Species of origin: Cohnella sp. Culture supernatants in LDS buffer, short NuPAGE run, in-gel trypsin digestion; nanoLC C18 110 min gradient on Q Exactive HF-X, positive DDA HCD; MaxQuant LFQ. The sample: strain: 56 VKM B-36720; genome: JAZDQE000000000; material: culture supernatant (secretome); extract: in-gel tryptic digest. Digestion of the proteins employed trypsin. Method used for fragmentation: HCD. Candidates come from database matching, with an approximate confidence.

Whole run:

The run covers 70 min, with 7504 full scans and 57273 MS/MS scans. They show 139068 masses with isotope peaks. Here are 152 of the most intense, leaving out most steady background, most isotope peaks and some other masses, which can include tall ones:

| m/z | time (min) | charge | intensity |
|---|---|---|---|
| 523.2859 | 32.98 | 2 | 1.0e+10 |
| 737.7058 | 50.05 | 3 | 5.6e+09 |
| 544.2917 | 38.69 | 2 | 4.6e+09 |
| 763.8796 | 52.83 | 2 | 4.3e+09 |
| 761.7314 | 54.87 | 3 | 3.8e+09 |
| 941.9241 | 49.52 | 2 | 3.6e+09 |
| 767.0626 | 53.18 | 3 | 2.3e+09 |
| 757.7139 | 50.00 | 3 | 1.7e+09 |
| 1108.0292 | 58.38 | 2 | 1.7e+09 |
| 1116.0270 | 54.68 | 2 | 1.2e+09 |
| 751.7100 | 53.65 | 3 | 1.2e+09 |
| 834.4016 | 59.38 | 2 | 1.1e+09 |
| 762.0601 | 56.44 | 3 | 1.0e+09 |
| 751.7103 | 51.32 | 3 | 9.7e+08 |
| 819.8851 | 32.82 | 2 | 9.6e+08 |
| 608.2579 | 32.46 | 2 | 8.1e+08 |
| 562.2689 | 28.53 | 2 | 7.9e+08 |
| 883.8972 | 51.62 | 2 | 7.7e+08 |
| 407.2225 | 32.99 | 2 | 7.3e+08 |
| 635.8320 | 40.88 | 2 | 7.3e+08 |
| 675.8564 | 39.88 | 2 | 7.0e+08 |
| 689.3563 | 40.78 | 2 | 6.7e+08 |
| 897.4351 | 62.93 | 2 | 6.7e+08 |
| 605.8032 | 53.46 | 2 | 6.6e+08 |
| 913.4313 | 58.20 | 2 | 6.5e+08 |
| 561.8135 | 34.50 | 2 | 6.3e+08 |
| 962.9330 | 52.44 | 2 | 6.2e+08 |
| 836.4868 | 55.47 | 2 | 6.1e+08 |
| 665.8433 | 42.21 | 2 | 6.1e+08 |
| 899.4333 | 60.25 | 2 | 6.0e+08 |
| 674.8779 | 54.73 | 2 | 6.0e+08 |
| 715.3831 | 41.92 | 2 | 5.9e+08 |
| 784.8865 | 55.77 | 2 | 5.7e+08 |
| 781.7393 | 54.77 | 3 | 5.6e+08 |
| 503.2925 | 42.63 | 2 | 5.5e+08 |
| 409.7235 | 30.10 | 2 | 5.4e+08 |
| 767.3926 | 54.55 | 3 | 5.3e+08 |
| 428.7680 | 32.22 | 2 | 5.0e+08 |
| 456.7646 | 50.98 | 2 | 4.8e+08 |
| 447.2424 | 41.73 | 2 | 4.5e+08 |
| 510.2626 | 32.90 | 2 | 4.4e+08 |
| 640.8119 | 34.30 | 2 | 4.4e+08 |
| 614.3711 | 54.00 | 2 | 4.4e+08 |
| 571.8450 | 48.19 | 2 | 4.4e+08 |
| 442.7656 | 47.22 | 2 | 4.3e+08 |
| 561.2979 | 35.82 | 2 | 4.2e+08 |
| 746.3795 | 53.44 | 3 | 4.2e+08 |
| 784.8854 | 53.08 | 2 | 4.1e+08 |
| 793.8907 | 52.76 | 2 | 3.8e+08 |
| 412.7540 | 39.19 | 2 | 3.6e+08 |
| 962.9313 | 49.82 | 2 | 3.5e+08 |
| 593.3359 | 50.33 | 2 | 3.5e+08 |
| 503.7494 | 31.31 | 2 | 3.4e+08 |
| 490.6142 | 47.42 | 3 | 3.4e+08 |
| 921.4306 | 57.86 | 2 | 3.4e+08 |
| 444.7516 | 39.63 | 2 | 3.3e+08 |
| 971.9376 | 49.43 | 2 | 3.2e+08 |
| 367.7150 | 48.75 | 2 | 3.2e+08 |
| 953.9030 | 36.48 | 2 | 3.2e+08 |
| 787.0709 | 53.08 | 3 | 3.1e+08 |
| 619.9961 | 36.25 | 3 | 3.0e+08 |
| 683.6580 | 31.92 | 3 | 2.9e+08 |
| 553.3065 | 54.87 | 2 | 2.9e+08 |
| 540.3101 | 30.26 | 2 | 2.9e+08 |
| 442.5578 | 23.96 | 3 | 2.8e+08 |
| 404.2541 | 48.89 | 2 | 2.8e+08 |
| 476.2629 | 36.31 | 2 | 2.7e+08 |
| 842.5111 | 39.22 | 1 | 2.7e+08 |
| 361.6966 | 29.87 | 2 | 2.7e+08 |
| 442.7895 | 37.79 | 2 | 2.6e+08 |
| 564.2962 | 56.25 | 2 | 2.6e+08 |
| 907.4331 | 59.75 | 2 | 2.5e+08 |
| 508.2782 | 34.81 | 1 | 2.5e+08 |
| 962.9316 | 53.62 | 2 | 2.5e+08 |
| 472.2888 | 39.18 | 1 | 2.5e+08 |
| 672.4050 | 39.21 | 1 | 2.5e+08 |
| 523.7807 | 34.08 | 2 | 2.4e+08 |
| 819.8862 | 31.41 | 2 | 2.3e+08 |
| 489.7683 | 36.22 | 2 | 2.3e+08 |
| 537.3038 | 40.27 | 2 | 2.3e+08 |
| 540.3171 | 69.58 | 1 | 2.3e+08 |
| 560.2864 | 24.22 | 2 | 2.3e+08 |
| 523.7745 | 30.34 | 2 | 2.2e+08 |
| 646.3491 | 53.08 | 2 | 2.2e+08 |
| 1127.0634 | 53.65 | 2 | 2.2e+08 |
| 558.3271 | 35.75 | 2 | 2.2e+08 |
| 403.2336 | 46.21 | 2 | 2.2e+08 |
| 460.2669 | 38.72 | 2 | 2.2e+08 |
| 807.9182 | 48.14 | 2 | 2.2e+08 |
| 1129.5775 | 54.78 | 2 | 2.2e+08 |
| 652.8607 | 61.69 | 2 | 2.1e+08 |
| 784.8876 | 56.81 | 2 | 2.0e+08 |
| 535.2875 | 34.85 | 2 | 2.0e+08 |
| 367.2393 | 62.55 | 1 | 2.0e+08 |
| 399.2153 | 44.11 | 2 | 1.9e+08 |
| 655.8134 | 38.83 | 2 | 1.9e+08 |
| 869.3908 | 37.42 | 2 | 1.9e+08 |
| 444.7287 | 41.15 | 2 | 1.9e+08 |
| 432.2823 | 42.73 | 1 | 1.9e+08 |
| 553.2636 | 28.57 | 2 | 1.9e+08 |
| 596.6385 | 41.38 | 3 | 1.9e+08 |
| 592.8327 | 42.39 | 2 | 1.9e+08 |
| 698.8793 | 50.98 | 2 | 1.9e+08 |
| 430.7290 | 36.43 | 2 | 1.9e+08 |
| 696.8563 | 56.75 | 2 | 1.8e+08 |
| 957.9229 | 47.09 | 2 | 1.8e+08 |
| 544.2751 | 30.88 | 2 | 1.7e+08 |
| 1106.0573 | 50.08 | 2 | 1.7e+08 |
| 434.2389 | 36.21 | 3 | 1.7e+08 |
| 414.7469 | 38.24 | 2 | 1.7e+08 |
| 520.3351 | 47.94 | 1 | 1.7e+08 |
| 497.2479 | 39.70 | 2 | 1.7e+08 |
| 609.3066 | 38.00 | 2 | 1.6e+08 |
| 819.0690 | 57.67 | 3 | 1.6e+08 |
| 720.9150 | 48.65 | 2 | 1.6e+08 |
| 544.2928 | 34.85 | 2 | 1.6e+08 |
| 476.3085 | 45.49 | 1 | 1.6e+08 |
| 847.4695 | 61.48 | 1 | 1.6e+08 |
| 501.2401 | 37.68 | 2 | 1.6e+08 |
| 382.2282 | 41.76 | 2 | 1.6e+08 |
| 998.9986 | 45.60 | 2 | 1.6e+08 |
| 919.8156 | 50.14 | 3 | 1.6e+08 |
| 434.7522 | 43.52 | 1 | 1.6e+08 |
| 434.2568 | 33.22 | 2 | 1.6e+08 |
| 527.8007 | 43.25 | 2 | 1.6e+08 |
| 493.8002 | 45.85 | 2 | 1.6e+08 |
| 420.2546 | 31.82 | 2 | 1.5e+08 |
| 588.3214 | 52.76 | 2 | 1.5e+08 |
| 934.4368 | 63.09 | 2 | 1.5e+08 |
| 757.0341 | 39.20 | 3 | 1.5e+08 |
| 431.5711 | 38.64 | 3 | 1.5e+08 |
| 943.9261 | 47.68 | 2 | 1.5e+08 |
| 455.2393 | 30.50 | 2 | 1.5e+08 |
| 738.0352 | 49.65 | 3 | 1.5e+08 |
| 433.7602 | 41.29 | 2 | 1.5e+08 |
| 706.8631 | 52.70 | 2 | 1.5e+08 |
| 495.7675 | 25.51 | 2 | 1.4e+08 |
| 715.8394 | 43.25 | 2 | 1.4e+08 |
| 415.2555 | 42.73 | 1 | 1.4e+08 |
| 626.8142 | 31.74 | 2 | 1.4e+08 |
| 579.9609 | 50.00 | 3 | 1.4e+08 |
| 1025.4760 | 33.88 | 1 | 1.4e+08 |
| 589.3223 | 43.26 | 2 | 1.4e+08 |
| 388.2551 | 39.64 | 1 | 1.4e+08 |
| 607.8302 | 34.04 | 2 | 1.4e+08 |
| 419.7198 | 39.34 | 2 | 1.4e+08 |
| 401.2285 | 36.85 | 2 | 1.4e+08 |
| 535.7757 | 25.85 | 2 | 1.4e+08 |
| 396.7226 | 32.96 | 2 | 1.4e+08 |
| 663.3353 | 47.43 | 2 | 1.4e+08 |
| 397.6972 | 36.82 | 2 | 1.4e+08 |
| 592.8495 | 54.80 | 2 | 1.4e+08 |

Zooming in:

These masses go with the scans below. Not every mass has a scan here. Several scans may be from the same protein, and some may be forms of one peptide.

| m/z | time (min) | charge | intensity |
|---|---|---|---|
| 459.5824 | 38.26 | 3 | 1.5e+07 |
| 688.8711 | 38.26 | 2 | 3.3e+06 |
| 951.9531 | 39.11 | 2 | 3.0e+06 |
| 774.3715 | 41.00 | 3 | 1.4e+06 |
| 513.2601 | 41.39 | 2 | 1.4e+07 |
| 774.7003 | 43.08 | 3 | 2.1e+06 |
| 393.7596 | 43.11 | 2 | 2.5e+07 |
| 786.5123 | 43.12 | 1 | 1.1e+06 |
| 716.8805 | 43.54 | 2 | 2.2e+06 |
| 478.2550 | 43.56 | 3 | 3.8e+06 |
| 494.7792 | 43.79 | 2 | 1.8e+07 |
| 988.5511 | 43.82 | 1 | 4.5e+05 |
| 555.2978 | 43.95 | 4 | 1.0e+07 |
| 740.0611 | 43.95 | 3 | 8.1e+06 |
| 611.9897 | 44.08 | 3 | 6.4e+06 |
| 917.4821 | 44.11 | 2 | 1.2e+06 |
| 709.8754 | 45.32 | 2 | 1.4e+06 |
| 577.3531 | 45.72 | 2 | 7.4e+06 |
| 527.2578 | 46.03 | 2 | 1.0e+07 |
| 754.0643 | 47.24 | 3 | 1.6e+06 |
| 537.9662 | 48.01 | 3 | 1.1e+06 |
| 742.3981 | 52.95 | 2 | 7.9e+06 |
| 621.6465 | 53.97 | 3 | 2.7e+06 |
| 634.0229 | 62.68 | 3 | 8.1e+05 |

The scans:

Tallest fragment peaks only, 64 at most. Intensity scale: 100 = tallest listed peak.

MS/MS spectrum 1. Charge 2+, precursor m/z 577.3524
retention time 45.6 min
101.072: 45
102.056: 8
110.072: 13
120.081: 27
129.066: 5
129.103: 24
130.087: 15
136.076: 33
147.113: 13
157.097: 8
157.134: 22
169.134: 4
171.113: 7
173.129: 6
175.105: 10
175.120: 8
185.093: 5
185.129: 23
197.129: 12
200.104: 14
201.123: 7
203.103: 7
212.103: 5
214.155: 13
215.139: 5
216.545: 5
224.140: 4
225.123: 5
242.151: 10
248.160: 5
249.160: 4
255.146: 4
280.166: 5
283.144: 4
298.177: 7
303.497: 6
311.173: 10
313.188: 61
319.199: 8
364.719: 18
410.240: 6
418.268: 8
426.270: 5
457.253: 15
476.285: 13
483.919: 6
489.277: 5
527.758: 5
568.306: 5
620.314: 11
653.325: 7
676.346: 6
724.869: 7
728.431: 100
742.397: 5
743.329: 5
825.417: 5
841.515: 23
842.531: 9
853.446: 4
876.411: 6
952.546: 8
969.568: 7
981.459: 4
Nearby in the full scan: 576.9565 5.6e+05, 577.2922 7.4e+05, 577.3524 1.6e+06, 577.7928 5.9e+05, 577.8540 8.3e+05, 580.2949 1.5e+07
Peptide: LAQLPNVVATK, probability 99%
From: 4-hydroxy-tetrahydrodipicolinate synthase (dapA, A0ABT6TH35, Cohnella hashimotonis)
Fragment assignments:
m/z 101.072: immonium Q
m/z 129.103: y1-H2O
m/z 130.087: y1-NH3
m/z 147.113: y1
m/z 157.134: a2
m/z 171.113: int VA
m/z 185.129: b2
m/z 200.104: int AQ
m/z 212.103: int PN
m/z 214.155: int QL-CO
m/z 242.151: int QL
m/z 248.160: y2
m/z 311.173: int PNV
m/z 313.188: b3
m/z 319.199: y3
m/z 364.719: y7^2+
m/z 410.240: int AQLP
m/z 418.268: y4
m/z 426.270: b4
m/z 476.285: y9-H2O^2+
m/z 728.431: y7
m/z 841.515: y8
m/z 952.546: y9-NH3
m/z 969.568: y9

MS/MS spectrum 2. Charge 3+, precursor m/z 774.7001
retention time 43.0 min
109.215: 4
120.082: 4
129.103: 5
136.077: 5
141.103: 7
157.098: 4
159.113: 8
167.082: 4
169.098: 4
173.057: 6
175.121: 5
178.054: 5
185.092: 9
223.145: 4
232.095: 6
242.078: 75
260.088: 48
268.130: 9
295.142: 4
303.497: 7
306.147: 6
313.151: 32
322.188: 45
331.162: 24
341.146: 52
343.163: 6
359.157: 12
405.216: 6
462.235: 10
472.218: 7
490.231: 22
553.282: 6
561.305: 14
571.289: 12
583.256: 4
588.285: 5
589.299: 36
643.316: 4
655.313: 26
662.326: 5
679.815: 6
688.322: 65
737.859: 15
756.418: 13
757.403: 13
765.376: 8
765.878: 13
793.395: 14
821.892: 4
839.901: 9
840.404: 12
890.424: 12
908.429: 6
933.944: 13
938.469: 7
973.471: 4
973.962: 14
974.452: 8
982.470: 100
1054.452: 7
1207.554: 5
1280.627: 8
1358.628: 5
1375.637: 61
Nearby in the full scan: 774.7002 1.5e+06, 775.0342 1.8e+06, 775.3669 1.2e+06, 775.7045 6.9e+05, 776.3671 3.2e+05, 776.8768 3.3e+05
Peptide: N[Deamidated]GSVPSTGFVPAGNQDGNGKDFR, probability 98%
From: Peptide ABC transporter substrate-binding protein (KB449_21935, A0ABT6TL90, Cohnella hashimotonis)
Fragment assignments:
m/z 120.082: immonium F
m/z 141.103: int PA-CO
m/z 157.098: int PS-CO
m/z 167.082: int PS-H2O
m/z 169.098: int PA
m/z 173.057: b2
m/z 175.121: y1
m/z 185.092: int PS
m/z 232.095: a3
m/z 242.078: b3-H2O
m/z 260.088: b3
m/z 306.147: int TGF
m/z 322.188: y2
m/z 331.162: a4
m/z 341.146: b4-H2O
m/z 343.163: int PSTG
m/z 359.157: b4
m/z 405.216: int TGFV
m/z 490.231: int PSTGF
m/z 589.299: int PSTGFV
m/z 679.815: y13-NH3^2+
m/z 688.322: y13^2+
m/z 737.859: y14^2+
m/z 793.395: y7
m/z 839.901: y16^2+
m/z 840.404: y16^2+ isotope
m/z 890.424: y17^2+
m/z 908.429: y8
m/z 933.944: y18^2+
m/z 973.471: y19-H2O^2+
m/z 973.962: y19-NH3^2+
m/z 982.470: y19^2+
m/z 1207.554: y11
m/z 1358.628: y13-NH3
m/z 1375.637: y13

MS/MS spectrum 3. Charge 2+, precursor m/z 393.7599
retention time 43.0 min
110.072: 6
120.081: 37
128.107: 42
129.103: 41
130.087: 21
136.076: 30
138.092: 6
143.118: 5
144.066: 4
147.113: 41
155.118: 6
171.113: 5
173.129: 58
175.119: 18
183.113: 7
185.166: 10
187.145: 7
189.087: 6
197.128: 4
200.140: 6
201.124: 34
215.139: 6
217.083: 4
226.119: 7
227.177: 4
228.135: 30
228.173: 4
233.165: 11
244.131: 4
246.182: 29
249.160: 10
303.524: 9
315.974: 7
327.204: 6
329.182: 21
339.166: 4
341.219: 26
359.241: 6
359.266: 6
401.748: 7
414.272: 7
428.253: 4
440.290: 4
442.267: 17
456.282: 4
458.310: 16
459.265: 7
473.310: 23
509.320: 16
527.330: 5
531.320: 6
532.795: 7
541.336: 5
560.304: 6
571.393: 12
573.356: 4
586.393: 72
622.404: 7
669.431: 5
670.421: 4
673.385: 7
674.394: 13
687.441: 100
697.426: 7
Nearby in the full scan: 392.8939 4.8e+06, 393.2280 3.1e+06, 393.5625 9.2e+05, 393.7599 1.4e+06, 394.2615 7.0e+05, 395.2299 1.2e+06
Peptide: VTLNIVK, probability 90% / VTINLVK, probability 5%
The sequence fits with Ile and with Leu.
From: Peptide ABC transporter substrate-binding protein (KB449_21935, A0ABT6TL90, Cohnella hashimotonis)
Fragment assignments for the leading candidate:
m/z 129.103: y1-H2O
m/z 130.087: y1-NH3
m/z 147.113: y1
m/z 173.129: a2
m/z 183.113: b2-H2O
m/z 187.145: int TL-CO
m/z 197.128: int TL-H2O
m/z 200.140: int LN-CO
m/z 201.124: b2
m/z 215.139: int TL
m/z 228.135: int LN
m/z 228.173: y2-H2O
m/z 246.182: y2
m/z 327.204: int NIV
m/z 329.182: int TLN
m/z 341.219: int LNI
m/z 359.266: y3
m/z 428.253: b4
m/z 440.290: int LNIV
m/z 442.267: int TLNI
m/z 456.282: y4-NH3
m/z 473.310: y4
m/z 541.336: b5
m/z 586.393: y5
m/z 669.431: y6-H2O
m/z 670.421: y6-NH3
m/z 687.441: y6

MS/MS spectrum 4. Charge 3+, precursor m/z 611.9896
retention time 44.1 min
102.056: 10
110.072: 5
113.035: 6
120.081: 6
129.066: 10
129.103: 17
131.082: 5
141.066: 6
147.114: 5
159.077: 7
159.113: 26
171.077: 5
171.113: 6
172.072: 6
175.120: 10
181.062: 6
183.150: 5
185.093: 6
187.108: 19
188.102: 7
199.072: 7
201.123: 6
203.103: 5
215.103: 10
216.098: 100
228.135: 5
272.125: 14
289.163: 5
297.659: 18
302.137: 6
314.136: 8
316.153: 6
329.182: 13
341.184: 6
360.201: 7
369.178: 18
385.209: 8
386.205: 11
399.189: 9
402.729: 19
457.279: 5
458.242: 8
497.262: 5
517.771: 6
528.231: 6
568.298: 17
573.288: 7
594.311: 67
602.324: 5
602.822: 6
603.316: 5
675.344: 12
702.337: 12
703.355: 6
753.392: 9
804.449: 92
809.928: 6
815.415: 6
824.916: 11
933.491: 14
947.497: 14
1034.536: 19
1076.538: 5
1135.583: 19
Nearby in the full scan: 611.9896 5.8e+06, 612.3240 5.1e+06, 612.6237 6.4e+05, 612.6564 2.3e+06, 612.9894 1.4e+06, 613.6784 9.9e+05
Peptide: TNLGVDVTTEPLPHANR, probability 99%
From: Peptide ABC transporter substrate-binding protein (KB449_21935, A0ABT6TL90, Cohnella hashimotonis)
Fragment assignments:
m/z 102.056: immonium E
m/z 110.072: immonium H
m/z 171.113: int LG
m/z 175.120: y1
m/z 185.093: int TT-H2O
m/z 187.108: int VD-CO
m/z 188.102: a2
m/z 199.072: b2-NH3
m/z 201.123: int VT
m/z 203.103: int TT
m/z 215.103: int VD
m/z 216.098: b2
m/z 228.135: int NL
m/z 272.125: int GVD
m/z 289.163: y2
m/z 297.659: y5^2+
m/z 316.153: int DVT
m/z 329.182: b3
m/z 360.201: y3
m/z 369.178: b4-NH3
m/z 385.209: int LGVD
m/z 386.205: b4
m/z 402.729: y7^2+
m/z 458.242: y8-H2O^2+
m/z 497.262: y4
m/z 517.771: y9^2+
m/z 568.298: y10^2+
m/z 594.311: y5
m/z 675.344: y12^2+
m/z 753.392: y14^2+
m/z 804.449: y7
m/z 809.928: y15^2+
m/z 933.491: y8
m/z 1034.536: y9
m/z 1135.583: y10

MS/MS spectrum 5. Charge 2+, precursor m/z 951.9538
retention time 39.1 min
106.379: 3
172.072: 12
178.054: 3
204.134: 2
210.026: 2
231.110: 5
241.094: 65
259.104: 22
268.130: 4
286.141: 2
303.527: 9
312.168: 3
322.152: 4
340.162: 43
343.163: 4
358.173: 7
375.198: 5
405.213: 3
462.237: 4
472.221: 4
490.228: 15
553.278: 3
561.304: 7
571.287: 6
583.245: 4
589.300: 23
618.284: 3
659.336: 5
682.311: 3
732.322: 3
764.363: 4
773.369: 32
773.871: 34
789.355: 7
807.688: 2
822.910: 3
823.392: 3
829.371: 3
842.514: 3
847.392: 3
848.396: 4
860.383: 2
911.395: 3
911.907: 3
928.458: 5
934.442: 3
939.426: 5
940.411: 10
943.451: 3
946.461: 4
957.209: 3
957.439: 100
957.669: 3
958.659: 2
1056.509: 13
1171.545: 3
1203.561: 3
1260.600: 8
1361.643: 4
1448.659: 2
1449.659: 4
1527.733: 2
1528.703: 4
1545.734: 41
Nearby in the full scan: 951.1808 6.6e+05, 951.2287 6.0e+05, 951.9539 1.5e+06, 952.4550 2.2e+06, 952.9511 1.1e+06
Peptide: NGSVPSTGFVPAGNQDGNGK, probability 99%
From: Peptide ABC transporter substrate-binding protein (KB449_21935, A0ABT6TL90, Cohnella hashimotonis)
Fragment assignments:
m/z 172.072: b2
m/z 204.134: y2
m/z 231.110: a3
m/z 241.094: b3-H2O
m/z 259.104: b3
m/z 268.130: int PST-H2O
m/z 286.141: int PST
m/z 340.162: b4-H2O
m/z 343.163: int PSTG
m/z 358.173: b4
m/z 375.198: y4
m/z 405.213: int TGFV
m/z 472.221: y5-H2O
m/z 490.228: y5
m/z 583.245: int PAGNQD
m/z 589.300: int PSTGFV
m/z 618.284: y6
m/z 682.311: b8-H2O
m/z 732.322: y7
m/z 764.363: y16-H2O^2+
m/z 773.369: y16^2+
m/z 773.871: y16^2+ isotope
m/z 789.355: y8
m/z 822.910: y17^2+
m/z 847.392: b9
m/z 860.383: y9
m/z 928.458: b10-H2O
m/z 939.426: y10-H2O
m/z 940.411: y10-NH3
m/z 946.461: b10
m/z 957.439: y10
m/z 1056.509: y11
m/z 1203.561: y12
m/z 1260.600: y13
m/z 1361.643: y14
m/z 1448.659: y15
m/z 1527.733: y16-H2O
m/z 1528.703: b16
m/z 1545.734: y16

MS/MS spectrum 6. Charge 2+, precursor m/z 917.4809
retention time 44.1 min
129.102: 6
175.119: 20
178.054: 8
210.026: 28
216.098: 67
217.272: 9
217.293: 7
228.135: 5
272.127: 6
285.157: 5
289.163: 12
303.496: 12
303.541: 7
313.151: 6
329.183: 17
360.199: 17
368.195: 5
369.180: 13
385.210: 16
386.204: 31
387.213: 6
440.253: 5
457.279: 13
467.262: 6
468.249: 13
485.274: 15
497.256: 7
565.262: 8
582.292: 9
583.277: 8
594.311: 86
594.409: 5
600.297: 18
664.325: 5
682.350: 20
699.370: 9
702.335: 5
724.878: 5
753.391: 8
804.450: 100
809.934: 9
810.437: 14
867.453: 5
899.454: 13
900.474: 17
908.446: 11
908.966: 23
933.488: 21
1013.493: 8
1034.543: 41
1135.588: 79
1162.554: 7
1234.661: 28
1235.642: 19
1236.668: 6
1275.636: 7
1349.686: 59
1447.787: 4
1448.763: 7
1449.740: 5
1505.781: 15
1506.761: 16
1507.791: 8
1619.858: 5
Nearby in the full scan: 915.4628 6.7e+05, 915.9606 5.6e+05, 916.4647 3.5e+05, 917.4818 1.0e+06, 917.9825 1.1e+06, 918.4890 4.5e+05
Same neutral mass as scan 4, at another charge and at about the same time. Recurring here: that scan's y4, y5, y7, y8, y9, y10, y14^2+ and y15^2+.
Peptide: TNLGVDVTTEPLPHANR, probability 99%
From: Peptide ABC transporter substrate-binding protein (KB449_21935, A0ABT6TL90, Cohnella hashimotonis)
Fragment assignments:
m/z 175.119: y1
m/z 216.098: b2
m/z 228.135: int NL
m/z 272.127: int GVD
m/z 285.157: int NLG
m/z 289.163: y2
m/z 329.183: b3
m/z 360.199: y3
m/z 368.195: b4-H2O
m/z 369.180: b4-NH3
m/z 385.210: int LGVD
m/z 386.204: b4
m/z 457.279: a5
m/z 467.262: b5-H2O
m/z 468.249: b5-NH3
m/z 485.274: b5
m/z 497.256: y4
m/z 582.292: b6-H2O
m/z 583.277: b6-NH3
m/z 594.311: y5
m/z 600.297: b6
m/z 682.350: b7-NH3
m/z 699.370: b7
m/z 724.878: y13^2+
m/z 753.391: y14^2+
m/z 804.450: y7
m/z 809.934: y15^2+
m/z 810.437: y15^2+ isotope
m/z 908.966: precursor-NH3^2+
m/z 933.488: y8
m/z 1013.493: b10-NH3
m/z 1034.543: y9
m/z 1135.588: y10
m/z 1234.661: y11
m/z 1349.686: y12
m/z 1448.763: y13
m/z 1505.781: y14

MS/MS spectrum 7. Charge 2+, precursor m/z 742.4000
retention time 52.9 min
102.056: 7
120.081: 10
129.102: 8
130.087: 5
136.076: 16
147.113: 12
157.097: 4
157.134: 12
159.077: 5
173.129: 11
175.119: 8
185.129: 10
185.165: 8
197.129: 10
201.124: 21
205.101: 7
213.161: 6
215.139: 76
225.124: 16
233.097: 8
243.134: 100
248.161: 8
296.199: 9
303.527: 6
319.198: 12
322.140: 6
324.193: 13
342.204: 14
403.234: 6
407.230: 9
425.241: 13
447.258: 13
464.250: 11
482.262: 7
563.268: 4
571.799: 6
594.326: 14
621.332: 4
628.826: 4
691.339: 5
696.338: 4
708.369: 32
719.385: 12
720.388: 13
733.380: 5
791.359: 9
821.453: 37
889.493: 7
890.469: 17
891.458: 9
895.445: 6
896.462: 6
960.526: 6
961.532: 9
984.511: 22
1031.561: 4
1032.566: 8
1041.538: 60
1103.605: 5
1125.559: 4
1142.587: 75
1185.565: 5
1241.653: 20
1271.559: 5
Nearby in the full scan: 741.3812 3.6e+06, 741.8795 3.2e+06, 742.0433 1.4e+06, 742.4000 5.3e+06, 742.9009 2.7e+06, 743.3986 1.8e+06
Peptide: ELVTGYLNFQATK, probability 99%
From: Peptide ABC transporter substrate-binding protein (KB449_21935, A0ABT6TL90, Cohnella hashimotonis)
Fragment assignments:
m/z 102.056: a1
m/z 120.081: immonium F
m/z 129.102: y1-H2O
m/z 130.087: y1-NH3
m/z 136.076: immonium Y
m/z 147.113: y1
m/z 159.077: int TG
m/z 173.129: int VT-CO
m/z 185.165: int LV-CO
m/z 201.124: int VT
m/z 213.161: int LV
m/z 215.139: a2
m/z 225.124: b2-H2O
m/z 243.134: b2
m/z 248.161: y2
m/z 319.198: y3
m/z 322.140: int TGY
m/z 324.193: b3-H2O
m/z 342.204: b3
m/z 425.241: b4-H2O
m/z 447.258: y4
m/z 482.262: b5-H2O
m/z 571.799: y10^2+
m/z 594.326: y5
m/z 621.332: y11^2+
m/z 691.339: y6-NH3
m/z 708.369: y6
m/z 821.453: y7
m/z 890.469: b8
m/z 984.511: y8
m/z 1041.538: y9
m/z 1125.559: y10-NH3
m/z 1142.587: y10
m/z 1241.653: y11

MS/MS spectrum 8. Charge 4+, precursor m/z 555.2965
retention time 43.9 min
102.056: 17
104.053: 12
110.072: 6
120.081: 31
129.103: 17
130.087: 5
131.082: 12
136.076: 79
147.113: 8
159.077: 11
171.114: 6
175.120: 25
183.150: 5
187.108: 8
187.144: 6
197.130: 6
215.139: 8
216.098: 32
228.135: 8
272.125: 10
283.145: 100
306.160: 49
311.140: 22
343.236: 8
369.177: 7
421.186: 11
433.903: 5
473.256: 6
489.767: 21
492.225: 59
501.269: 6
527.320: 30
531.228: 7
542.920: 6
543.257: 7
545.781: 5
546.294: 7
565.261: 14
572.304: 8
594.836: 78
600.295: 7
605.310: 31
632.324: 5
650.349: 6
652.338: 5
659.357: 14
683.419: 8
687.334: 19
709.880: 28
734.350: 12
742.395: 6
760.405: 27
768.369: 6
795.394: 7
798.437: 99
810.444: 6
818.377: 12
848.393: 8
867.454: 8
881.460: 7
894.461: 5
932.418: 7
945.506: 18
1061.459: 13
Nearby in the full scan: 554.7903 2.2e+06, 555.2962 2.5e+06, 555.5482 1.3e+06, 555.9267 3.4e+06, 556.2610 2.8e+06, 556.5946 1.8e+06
Against scan 6, the neutral mass is about 384.21 Da heavier. Recurring here: scan 6's b2, b6 and y1. Shifted by that mass, divided by the ion's charge: that scan's y14^2+ to 945.506 (y17^2+ here).
Peptide: TNLGVDVTTEPLPHANRLDR, probability 99%
From: Peptide ABC transporter substrate-binding protein (KB449_21935, A0ABT6TL90, Cohnella hashimotonis)
Fragment assignments:
m/z 102.056: immonium E
m/z 110.072: immonium H
m/z 175.120: y1
m/z 216.098: b2
m/z 272.125: int GVD
m/z 369.177: b4-NH3
m/z 473.256: y17^4+
m/z 489.767: y8^2+
m/z 572.304: a6
m/z 594.836: y10^2+
m/z 600.295: b6
m/z 650.349: y11-H2O^2+
m/z 659.357: y11^2+
m/z 709.880: y12^2+
m/z 760.405: y13^2+
m/z 867.454: y15^2+
m/z 945.506: y17^2+

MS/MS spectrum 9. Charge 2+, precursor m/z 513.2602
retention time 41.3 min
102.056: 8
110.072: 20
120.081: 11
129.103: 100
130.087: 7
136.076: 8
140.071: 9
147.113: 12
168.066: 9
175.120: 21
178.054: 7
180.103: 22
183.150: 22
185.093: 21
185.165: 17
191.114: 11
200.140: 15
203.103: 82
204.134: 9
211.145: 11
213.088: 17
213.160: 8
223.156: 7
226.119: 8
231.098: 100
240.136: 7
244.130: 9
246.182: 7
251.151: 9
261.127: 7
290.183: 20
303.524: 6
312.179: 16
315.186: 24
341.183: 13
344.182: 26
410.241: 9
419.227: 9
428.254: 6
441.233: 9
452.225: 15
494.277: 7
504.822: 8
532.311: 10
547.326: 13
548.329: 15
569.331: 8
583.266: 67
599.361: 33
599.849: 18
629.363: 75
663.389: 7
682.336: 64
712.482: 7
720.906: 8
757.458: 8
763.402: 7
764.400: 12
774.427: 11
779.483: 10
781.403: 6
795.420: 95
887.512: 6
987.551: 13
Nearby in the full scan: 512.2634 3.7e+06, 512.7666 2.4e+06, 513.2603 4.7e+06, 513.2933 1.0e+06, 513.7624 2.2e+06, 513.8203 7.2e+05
Peptide: TELVMNYR, probability 99%
From: Peptide ABC transporter substrate-binding protein (KB449_21935, A0ABT6TL90, Cohnella hashimotonis)
Fragment assignments:
m/z 102.056: immonium E
m/z 136.076: immonium Y
m/z 175.120: y1
m/z 203.103: a2
m/z 213.088: b2-H2O
m/z 231.098: b2
m/z 344.182: b3
m/z 452.225: y3
m/z 583.266: y4
m/z 682.336: y5
m/z 795.420: y6

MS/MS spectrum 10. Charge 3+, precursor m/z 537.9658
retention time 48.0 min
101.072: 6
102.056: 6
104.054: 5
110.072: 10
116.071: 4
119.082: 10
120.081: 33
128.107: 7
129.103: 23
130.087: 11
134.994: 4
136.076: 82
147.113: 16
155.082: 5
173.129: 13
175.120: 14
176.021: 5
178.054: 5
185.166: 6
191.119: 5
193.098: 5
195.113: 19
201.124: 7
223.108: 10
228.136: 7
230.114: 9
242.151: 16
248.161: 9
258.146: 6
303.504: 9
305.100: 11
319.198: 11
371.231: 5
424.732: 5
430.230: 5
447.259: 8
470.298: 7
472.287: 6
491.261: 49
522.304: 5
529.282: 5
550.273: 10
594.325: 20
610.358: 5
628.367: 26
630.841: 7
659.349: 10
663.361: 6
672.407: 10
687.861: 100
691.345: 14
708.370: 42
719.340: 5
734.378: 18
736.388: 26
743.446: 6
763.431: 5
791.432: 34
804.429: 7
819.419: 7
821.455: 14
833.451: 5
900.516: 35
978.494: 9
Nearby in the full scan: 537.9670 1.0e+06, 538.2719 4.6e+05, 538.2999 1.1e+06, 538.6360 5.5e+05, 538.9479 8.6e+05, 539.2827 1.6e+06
Compared with scan 7, this peptide measures about 128.09 Da heavier. Recurring here: that scan's y1, y2, y3, y4, y5, y6 and y7. Moved by the same mass: that scan's b2 to 371.231 (b3 here), b3 to 470.298 (b4 here).
Peptide: KELVTGYLNFQATK, probability 99%
From: Peptide ABC transporter substrate-binding protein (KB449_21935, A0ABT6TL90, Cohnella hashimotonis)
Fragment assignments:
m/z 101.072: immonium Q
m/z 102.056: immonium E
m/z 116.071: y2-NH3^2+
m/z 120.081: immonium F
m/z 129.103: y1-H2O
m/z 130.087: y1-NH3
m/z 136.076: immonium Y
m/z 147.113: y1
m/z 248.161: y2
m/z 258.146: b2
m/z 319.198: y3
m/z 371.231: b3
m/z 430.230: y4-NH3
m/z 447.259: y4
m/z 470.298: b4
m/z 594.325: y5
m/z 610.358: b6-H2O
m/z 628.367: b6
m/z 691.345: y6-NH3
m/z 708.370: y6
m/z 791.432: b7
m/z 804.429: y7-NH3
m/z 821.455: y7

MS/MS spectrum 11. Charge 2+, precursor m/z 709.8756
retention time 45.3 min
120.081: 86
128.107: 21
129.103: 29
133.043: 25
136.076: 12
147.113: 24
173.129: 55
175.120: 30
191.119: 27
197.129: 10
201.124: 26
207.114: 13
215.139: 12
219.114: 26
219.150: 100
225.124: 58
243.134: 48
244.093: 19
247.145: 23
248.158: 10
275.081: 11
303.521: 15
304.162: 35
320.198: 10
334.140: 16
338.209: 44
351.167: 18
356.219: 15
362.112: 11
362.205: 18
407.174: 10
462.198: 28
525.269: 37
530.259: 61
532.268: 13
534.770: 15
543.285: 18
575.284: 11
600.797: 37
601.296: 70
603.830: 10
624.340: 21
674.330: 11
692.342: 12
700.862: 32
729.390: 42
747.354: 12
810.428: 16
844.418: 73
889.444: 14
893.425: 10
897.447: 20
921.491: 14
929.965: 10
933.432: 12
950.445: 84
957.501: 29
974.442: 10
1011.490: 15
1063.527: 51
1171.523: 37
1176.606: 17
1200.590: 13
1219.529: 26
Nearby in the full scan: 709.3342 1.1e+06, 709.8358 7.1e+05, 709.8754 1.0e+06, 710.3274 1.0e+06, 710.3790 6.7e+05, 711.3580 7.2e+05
Peptide: [Acetyl]-LSIIGDDTETGKK, probability 30%
From: Peptide ABC transporter substrate-binding protein (KB449_21935, A0ABT6TL90, Cohnella hashimotonis), if the peptide is right
Fragment assignments:
m/z 128.107: a1
m/z 129.103: y1-H2O
m/z 147.113: y1
m/z 215.139: a2
m/z 225.124: b2-H2O
m/z 243.134: b2
m/z 338.209: b3-H2O
m/z 356.219: b3
m/z 532.268: y10^2+
m/z 700.862: precursor-H2O^2+
m/z 893.425: y8
m/z 950.445: y9
m/z 1063.527: y10
m/z 1176.606: y11

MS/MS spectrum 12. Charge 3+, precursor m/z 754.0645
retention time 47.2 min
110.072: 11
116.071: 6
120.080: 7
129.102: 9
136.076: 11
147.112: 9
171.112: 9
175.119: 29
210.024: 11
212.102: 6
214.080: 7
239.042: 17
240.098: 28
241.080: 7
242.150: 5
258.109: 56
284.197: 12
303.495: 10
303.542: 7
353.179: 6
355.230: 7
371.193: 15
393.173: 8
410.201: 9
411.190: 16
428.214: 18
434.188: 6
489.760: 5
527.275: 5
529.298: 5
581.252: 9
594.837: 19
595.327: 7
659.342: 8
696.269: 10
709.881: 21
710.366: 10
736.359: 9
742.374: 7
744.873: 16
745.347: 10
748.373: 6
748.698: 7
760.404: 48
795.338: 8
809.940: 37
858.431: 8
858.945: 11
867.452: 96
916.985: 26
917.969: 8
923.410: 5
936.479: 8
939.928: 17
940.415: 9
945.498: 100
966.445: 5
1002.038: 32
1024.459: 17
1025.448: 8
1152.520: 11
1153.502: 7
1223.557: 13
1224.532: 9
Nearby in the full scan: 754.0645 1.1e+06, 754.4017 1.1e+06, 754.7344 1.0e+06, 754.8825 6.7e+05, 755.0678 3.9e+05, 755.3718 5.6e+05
Compared with scan 8, this peptide measures about 42.01 Da heavier. Recurring here: scan 8's y1, y10^2+, y12^2+, y13^2+, y15^2+ and y17^2+. Shifted by that mass: that scan's b2 to 258.109.
Peptide: [Acetyl]-TNLGVDVTTEPLPHANRLDR, probability 80%
From: Peptide ABC transporter substrate-binding protein (KB449_21935, A0ABT6TL90, Cohnella hashimotonis), if the peptide is right
Fragment assignments:
m/z 110.072: immonium H
m/z 116.071: a1
m/z 171.112: int LG
m/z 175.119: y1
m/z 240.098: b2-H2O
m/z 241.080: b2-NH3
m/z 258.109: b2
m/z 353.179: b3-H2O
m/z 371.193: b3
m/z 410.201: b4-H2O
m/z 411.190: b4-NH3
m/z 428.214: b4
m/z 594.837: y10^2+
m/z 709.881: y12^2+
m/z 760.404: y13^2+
m/z 809.940: y14^2+
m/z 858.945: y15-NH3^2+
m/z 867.452: y15^2+
m/z 916.985: y16^2+
m/z 945.498: y17^2+
m/z 1002.038: y18^2+

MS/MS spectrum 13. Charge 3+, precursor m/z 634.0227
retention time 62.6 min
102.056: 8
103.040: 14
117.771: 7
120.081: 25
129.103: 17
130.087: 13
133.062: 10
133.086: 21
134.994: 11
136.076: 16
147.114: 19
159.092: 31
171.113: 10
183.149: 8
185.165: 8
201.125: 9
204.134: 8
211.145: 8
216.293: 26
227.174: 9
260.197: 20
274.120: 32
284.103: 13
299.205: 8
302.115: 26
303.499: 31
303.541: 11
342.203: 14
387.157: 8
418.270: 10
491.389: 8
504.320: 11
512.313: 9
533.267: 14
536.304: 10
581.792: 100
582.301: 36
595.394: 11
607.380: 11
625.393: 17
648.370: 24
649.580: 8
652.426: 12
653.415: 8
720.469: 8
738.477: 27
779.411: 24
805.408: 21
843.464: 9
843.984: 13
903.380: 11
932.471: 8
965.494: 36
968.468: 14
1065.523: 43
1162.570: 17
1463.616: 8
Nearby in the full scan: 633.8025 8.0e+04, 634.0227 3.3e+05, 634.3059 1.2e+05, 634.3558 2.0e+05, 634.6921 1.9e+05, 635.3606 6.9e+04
Peptide: [Acetyl]-LKDLILPPYGPDFELK, probability 80%
From: Peptide ABC transporter substrate-binding protein (KB449_21935, A0ABT6TL90, Cohnella hashimotonis), if the peptide is right
Fragment assignments:
m/z 102.056: immonium E
m/z 120.081: immonium F
m/z 129.103: y1-H2O
m/z 130.087: y1-NH3
m/z 136.076: immonium Y
m/z 147.114: y1
m/z 183.149: int LP-CO
m/z 211.145: int LP
m/z 227.174: int LI
m/z 260.197: y2
m/z 342.203: int DLI
m/z 418.270: b7^2+
m/z 512.313: b4
m/z 533.267: y9^2+
m/z 536.304: y4
m/z 581.792: y10^2+
m/z 607.380: b5-H2O
m/z 625.393: b5
m/z 720.469: b6-H2O
m/z 738.477: b6
m/z 805.408: y7
m/z 968.468: y8
m/z 1065.523: y9
m/z 1162.570: y10

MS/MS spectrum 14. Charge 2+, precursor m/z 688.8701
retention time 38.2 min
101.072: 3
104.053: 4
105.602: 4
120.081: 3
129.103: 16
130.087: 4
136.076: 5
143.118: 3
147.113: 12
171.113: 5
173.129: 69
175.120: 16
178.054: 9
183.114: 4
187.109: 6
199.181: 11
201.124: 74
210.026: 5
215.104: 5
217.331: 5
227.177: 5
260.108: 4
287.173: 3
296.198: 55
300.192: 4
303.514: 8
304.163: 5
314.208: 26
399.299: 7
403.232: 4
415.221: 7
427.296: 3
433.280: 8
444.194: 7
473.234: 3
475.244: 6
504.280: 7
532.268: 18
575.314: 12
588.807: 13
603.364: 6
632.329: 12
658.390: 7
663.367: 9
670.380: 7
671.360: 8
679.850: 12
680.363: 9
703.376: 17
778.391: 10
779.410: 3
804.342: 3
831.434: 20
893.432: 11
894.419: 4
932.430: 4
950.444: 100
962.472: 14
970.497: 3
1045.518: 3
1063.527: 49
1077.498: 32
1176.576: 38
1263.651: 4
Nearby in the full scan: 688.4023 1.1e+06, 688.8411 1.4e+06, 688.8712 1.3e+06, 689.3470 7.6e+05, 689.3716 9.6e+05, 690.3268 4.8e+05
Peptide: LSIIGDDTETGKK, probability 99%
From: Peptide ABC transporter substrate-binding protein (KB449_21935, A0ABT6TL90, Cohnella hashimotonis)
Fragment assignments:
m/z 129.103: y1-H2O
m/z 130.087: y1-NH3
m/z 143.118: int IG-CO
m/z 147.113: y1
m/z 171.113: int IG
m/z 173.129: a2
m/z 183.114: b2-H2O
m/z 199.181: int II-CO
m/z 201.124: b2
m/z 227.177: int II
m/z 287.173: int TGK
m/z 296.198: b3-H2O
m/z 314.208: b3
m/z 399.299: a4
m/z 427.296: b4
m/z 433.280: y4
m/z 532.268: y10^2+
m/z 588.807: y11^2+
m/z 632.329: y12^2+
m/z 663.367: y6
m/z 679.850: precursor-H2O^2+
m/z 680.363: precursor-NH3^2+
m/z 778.391: y7
m/z 893.432: y8
m/z 932.430: y9-H2O
m/z 950.444: y9
m/z 1045.518: b10
m/z 1063.527: y10
m/z 1263.651: y12

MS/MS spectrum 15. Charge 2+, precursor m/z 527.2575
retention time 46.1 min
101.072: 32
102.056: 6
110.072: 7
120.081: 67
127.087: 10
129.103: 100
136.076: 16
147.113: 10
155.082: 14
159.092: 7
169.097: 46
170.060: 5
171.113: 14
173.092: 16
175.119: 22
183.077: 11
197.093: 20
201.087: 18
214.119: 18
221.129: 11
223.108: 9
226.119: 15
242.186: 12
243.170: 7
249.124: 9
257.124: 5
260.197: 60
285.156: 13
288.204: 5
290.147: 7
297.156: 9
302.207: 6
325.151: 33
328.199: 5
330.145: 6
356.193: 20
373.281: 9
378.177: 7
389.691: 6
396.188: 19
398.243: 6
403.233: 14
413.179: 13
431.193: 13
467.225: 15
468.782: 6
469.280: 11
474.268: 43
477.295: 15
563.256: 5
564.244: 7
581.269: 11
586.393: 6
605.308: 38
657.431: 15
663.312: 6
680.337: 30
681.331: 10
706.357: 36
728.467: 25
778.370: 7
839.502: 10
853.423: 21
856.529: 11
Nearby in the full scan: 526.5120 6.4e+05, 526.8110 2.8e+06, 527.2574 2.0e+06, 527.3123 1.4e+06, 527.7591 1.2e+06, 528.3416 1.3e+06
Peptide: Q[Deamidated]AFTMAIDR, probability 99%
From: Peptide ABC transporter substrate-binding protein (KB449_21935, A0ABT6TL90, Cohnella hashimotonis)
Fragment assignments:
m/z 102.056: a1
m/z 120.081: immonium F
m/z 173.092: a2
m/z 175.119: y1
m/z 183.077: b2-H2O
m/z 201.087: b2
m/z 290.147: y2
m/z 330.145: b3-H2O
m/z 403.233: y3
m/z 431.193: b4-H2O
m/z 474.268: y4
m/z 605.308: y5
m/z 706.357: y6
m/z 853.423: y7

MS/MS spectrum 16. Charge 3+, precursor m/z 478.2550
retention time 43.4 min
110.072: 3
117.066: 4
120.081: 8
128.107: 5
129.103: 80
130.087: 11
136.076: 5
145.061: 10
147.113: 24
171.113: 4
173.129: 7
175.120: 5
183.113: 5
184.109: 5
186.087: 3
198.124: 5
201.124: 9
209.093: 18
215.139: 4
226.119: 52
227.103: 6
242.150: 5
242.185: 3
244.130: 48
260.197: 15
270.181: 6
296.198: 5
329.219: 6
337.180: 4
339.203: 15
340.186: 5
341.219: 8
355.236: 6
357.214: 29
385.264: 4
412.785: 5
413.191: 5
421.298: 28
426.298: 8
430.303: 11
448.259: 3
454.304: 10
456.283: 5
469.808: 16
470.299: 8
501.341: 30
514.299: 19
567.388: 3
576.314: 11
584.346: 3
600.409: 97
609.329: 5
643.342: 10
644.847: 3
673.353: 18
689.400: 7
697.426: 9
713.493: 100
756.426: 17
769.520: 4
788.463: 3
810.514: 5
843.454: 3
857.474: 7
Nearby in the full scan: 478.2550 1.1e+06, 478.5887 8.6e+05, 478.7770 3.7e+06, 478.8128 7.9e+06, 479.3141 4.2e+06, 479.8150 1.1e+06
Peptide: SGADADKVLGAGPFK, probability 90%
From: Peptide ABC transporter substrate-binding protein (KB449_21935, A0ABT6TL90, Cohnella hashimotonis)
Fragment assignments:
m/z 117.066: a2
m/z 120.081: immonium F
m/z 129.103: y1-H2O
m/z 130.087: y1-NH3
m/z 145.061: b2
m/z 147.113: y1
m/z 448.259: y4
m/z 576.314: y6
m/z 609.329: y12^2+
m/z 644.847: y13^2+
m/z 673.353: y14^2+
m/z 689.400: y7
m/z 788.463: y8

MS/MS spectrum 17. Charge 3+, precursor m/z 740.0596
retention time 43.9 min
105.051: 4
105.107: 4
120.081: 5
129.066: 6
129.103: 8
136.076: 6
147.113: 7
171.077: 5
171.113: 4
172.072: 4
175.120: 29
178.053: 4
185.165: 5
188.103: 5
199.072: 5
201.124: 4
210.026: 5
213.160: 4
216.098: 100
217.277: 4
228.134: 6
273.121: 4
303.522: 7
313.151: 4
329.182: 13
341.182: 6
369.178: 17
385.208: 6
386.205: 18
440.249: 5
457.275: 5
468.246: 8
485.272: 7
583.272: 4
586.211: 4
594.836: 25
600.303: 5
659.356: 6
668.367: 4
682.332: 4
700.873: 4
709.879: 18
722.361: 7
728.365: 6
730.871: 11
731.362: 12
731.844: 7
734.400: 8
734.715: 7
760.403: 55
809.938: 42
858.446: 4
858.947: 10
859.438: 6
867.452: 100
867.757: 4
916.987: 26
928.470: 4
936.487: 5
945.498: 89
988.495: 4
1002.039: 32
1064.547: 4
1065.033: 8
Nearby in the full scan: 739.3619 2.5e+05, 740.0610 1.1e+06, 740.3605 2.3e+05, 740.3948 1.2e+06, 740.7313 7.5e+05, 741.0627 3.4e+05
The same neutral mass as scan 8, at another charge and at about the same time. Shared peaks include scan 8's b6, y1, y10^2+, y11^2+, y12^2+, y13^2+, y15^2+ and y17^2+.
Peptide: TNLGVDVTTEPLPHANRLDR, probability 99%
From: Peptide ABC transporter substrate-binding protein (KB449_21935, A0ABT6TL90, Cohnella hashimotonis)
Fragment assignments:
m/z 171.113: int LG
m/z 175.120: y1
m/z 188.103: a2
m/z 199.072: b2-NH3
m/z 201.124: int VT
m/z 216.098: b2
m/z 228.134: int NL
m/z 273.121: y2-NH3
m/z 329.182: b3
m/z 369.178: b4-NH3
m/z 385.208: int LGVD
m/z 386.205: b4
m/z 457.275: a5
m/z 468.246: b5-NH3
m/z 485.272: b5
m/z 583.272: b6-NH3
m/z 594.836: y10^2+
m/z 600.303: b6
m/z 659.356: y11^2+
m/z 700.873: y12-H2O^2+
m/z 709.879: y12^2+
m/z 760.403: y13^2+
m/z 809.938: y14^2+
m/z 858.446: y15-H2O^2+
m/z 867.452: y15^2+
m/z 916.987: y16^2+
m/z 936.487: y17-H2O^2+
m/z 945.498: y17^2+
m/z 1002.039: y18^2+

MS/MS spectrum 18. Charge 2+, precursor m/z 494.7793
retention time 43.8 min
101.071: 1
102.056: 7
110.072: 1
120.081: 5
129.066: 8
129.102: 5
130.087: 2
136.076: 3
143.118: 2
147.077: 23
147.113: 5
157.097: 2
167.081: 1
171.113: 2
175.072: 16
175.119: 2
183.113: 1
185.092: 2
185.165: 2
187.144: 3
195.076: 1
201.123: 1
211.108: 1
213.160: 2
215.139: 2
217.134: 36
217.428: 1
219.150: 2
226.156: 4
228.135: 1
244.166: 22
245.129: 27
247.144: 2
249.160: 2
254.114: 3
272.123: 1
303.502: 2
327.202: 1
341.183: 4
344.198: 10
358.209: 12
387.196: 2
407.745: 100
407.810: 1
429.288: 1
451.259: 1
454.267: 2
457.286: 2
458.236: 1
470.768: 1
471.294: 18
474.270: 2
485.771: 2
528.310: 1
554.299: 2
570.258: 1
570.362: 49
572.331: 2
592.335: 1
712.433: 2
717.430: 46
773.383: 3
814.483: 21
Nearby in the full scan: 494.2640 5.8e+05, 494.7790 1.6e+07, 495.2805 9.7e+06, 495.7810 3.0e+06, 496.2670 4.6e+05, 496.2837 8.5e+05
Peptide: SSPFVINPK, probability 99%
From: Peptide ABC transporter substrate-binding protein (KB449_21935, A0ABT6TL90, Cohnella hashimotonis)
Fragment assignments:
m/z 120.081: immonium F
m/z 129.102: y1-H2O
m/z 130.087: y1-NH3
m/z 147.077: a2
m/z 147.113: y1
m/z 157.097: int SP-CO
m/z 167.081: int SP-H2O
m/z 175.072: b2
m/z 185.092: int SP
m/z 185.165: int VI-CO
m/z 213.160: int VI
m/z 217.134: int PF-CO
m/z 219.150: int FV-CO
m/z 226.156: y2-H2O
m/z 228.135: int IN
m/z 244.166: y2
m/z 245.129: int PF
m/z 247.144: int FV
m/z 254.114: b3-H2O
m/z 272.123: b3
m/z 327.202: int VIN
m/z 341.183: y3-NH3
m/z 344.198: int PFV
m/z 358.209: y3
m/z 407.745: y7^2+
m/z 451.259: y8^2+
m/z 454.267: y4-NH3
m/z 471.294: y4
m/z 474.270: int FVIN
m/z 485.771: precursor-H2O^2+
m/z 570.362: y5
m/z 717.430: y6
m/z 814.483: y7

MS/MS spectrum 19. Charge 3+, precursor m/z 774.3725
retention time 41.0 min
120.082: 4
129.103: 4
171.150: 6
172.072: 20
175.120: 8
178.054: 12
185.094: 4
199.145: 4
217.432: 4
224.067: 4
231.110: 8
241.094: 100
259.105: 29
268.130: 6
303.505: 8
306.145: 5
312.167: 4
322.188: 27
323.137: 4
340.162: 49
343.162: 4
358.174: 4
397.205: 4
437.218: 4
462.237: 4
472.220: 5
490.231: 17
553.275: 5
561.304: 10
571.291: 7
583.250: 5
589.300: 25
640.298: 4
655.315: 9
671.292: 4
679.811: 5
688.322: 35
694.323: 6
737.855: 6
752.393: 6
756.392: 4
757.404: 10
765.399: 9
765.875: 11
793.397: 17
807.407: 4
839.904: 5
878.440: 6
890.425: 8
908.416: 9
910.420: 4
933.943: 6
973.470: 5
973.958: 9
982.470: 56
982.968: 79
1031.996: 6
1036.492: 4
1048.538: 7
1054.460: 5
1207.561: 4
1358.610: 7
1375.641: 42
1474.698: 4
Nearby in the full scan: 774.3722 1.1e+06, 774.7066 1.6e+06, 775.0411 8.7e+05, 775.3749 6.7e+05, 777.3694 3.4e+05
Compared with scan 2, the neutral mass is about 0.98 Da lighter. The peaks in common include that scan's y11, y13, y13^2+, y14^2+, y16^2+, y17^2+, y18^2+ and y19^2+. Shifted by that mass: scan 2's b2 to 172.072, b3 to 259.105, b4 to 358.174.
Peptide: NGSVPSTGFVPAGNQDGNGKDFR, probability 99%
From: Peptide ABC transporter substrate-binding protein (KB449_21935, A0ABT6TL90, Cohnella hashimotonis)
Fragment assignments:
m/z 120.082: immonium F
m/z 172.072: b2
m/z 175.120: y1
m/z 185.094: int PS
m/z 231.110: a3
m/z 241.094: b3-H2O
m/z 259.105: b3
m/z 306.145: int TGF
m/z 322.188: y2
m/z 340.162: b4-H2O
m/z 343.162: int PSTG
m/z 358.174: b4
m/z 397.205: y7^2+
m/z 437.218: y3
m/z 490.231: int PSTGF
m/z 583.250: int PAGNQD
m/z 589.300: int PSTGFV
m/z 679.811: y13-NH3^2+
m/z 688.322: y13^2+
m/z 737.855: y14^2+
m/z 793.397: y7
m/z 839.904: y16^2+
m/z 890.425: y17^2+
m/z 908.416: y8
m/z 933.943: y18^2+
m/z 973.470: y19-H2O^2+
m/z 973.958: y19-NH3^2+
m/z 982.470: y19^2+
m/z 982.968: y19^2+ isotope
m/z 1031.996: y20^2+
m/z 1036.492: y9
m/z 1207.561: y11
m/z 1358.610: y13-NH3
m/z 1375.641: y13
m/z 1474.698: y14

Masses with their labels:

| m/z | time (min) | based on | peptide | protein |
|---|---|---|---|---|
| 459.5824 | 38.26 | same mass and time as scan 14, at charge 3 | LSIIGDDTETGKK | Peptide ABC transporter substrate-binding protein (A0ABT6TL90) |
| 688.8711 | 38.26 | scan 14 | LSIIGDDTETGKK | Peptide ABC transporter substrate-binding protein (A0ABT6TL90) |
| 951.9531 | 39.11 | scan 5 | NGSVPSTGFVPAGNQDGNGK | Peptide ABC transporter substrate-binding protein (A0ABT6TL90) |
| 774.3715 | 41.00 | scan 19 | NGSVPSTGFVPAGNQDGNGKDFR | Peptide ABC transporter substrate-binding protein (A0ABT6TL90) |
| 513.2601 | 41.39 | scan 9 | TELVMNYR | Peptide ABC transporter substrate-binding protein (A0ABT6TL90) |
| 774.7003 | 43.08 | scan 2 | N[Deamidated]GSVPSTGFVPAGNQDGNGKDFR | Peptide ABC transporter substrate-binding protein (A0ABT6TL90) |
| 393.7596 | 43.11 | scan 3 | VTLNIVK | Peptide ABC transporter substrate-binding protein (A0ABT6TL90) |
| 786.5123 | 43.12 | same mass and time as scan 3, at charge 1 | VTLNIVK | Peptide ABC transporter substrate-binding protein (A0ABT6TL90) |
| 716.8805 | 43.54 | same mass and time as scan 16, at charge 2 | SGADADKVLGAGPFK | Peptide ABC transporter substrate-binding protein (A0ABT6TL90) |
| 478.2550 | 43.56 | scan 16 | SGADADKVLGAGPFK | Peptide ABC transporter substrate-binding protein (A0ABT6TL90) |
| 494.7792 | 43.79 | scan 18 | SSPFVINPK | Peptide ABC transporter substrate-binding protein (A0ABT6TL90) |
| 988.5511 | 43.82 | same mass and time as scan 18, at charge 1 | SSPFVINPK | Peptide ABC transporter substrate-binding protein (A0ABT6TL90) |
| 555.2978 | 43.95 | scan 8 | TNLGVDVTTEPLPHANRLDR | Peptide ABC transporter substrate-binding protein (A0ABT6TL90) |
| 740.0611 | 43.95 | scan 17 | TNLGVDVTTEPLPHANRLDR | Peptide ABC transporter substrate-binding protein (A0ABT6TL90) |
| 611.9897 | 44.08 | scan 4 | TNLGVDVTTEPLPHANR | Peptide ABC transporter substrate-binding protein (A0ABT6TL90) |
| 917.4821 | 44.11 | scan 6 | TNLGVDVTTEPLPHANR | Peptide ABC transporter substrate-binding protein (A0ABT6TL90) |
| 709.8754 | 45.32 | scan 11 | [Acetyl]-LSIIGDDTETGKK (only a guess) | Peptide ABC transporter substrate-binding protein (A0ABT6TL90), if the peptide is right |
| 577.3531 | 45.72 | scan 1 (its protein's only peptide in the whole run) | LAQLPNVVATK | dapA (rests on one peptide) |
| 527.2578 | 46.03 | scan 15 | Q[Deamidated]AFTMAIDR | Peptide ABC transporter substrate-binding protein (A0ABT6TL90) |
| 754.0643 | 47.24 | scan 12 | [Acetyl]-TNLGVDVTTEPLPHANRLDR (uncertain) | Peptide ABC transporter substrate-binding protein (A0ABT6TL90), if the peptide is right |
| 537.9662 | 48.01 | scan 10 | KELVTGYLNFQATK | Peptide ABC transporter substrate-binding protein (A0ABT6TL90) |
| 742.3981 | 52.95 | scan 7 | ELVTGYLNFQATK | Peptide ABC transporter substrate-binding protein (A0ABT6TL90) |
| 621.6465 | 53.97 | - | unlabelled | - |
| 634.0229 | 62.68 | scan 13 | [Acetyl]-LKDLILPPYGPDFELK (uncertain) | Peptide ABC transporter substrate-binding protein (A0ABT6TL90), if the peptide is right |

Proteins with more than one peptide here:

- Scans 2, 3, 4, 5, 6, 7, 8, 9, 10, 14, 15, 16, 17, 18 and 19: 12 peptides of Peptide ABC transporter substrate-binding protein (KB449_21935, A0ABT6TL90, Cohnella hashimotonis). These scans cover residues 55-62, 227-241, 270-276, 313-326, 337-345, 355-377, 410-422, 433-452 and 535-543 of its 565 residues. Scans 11, 12 and 13 may belong here too.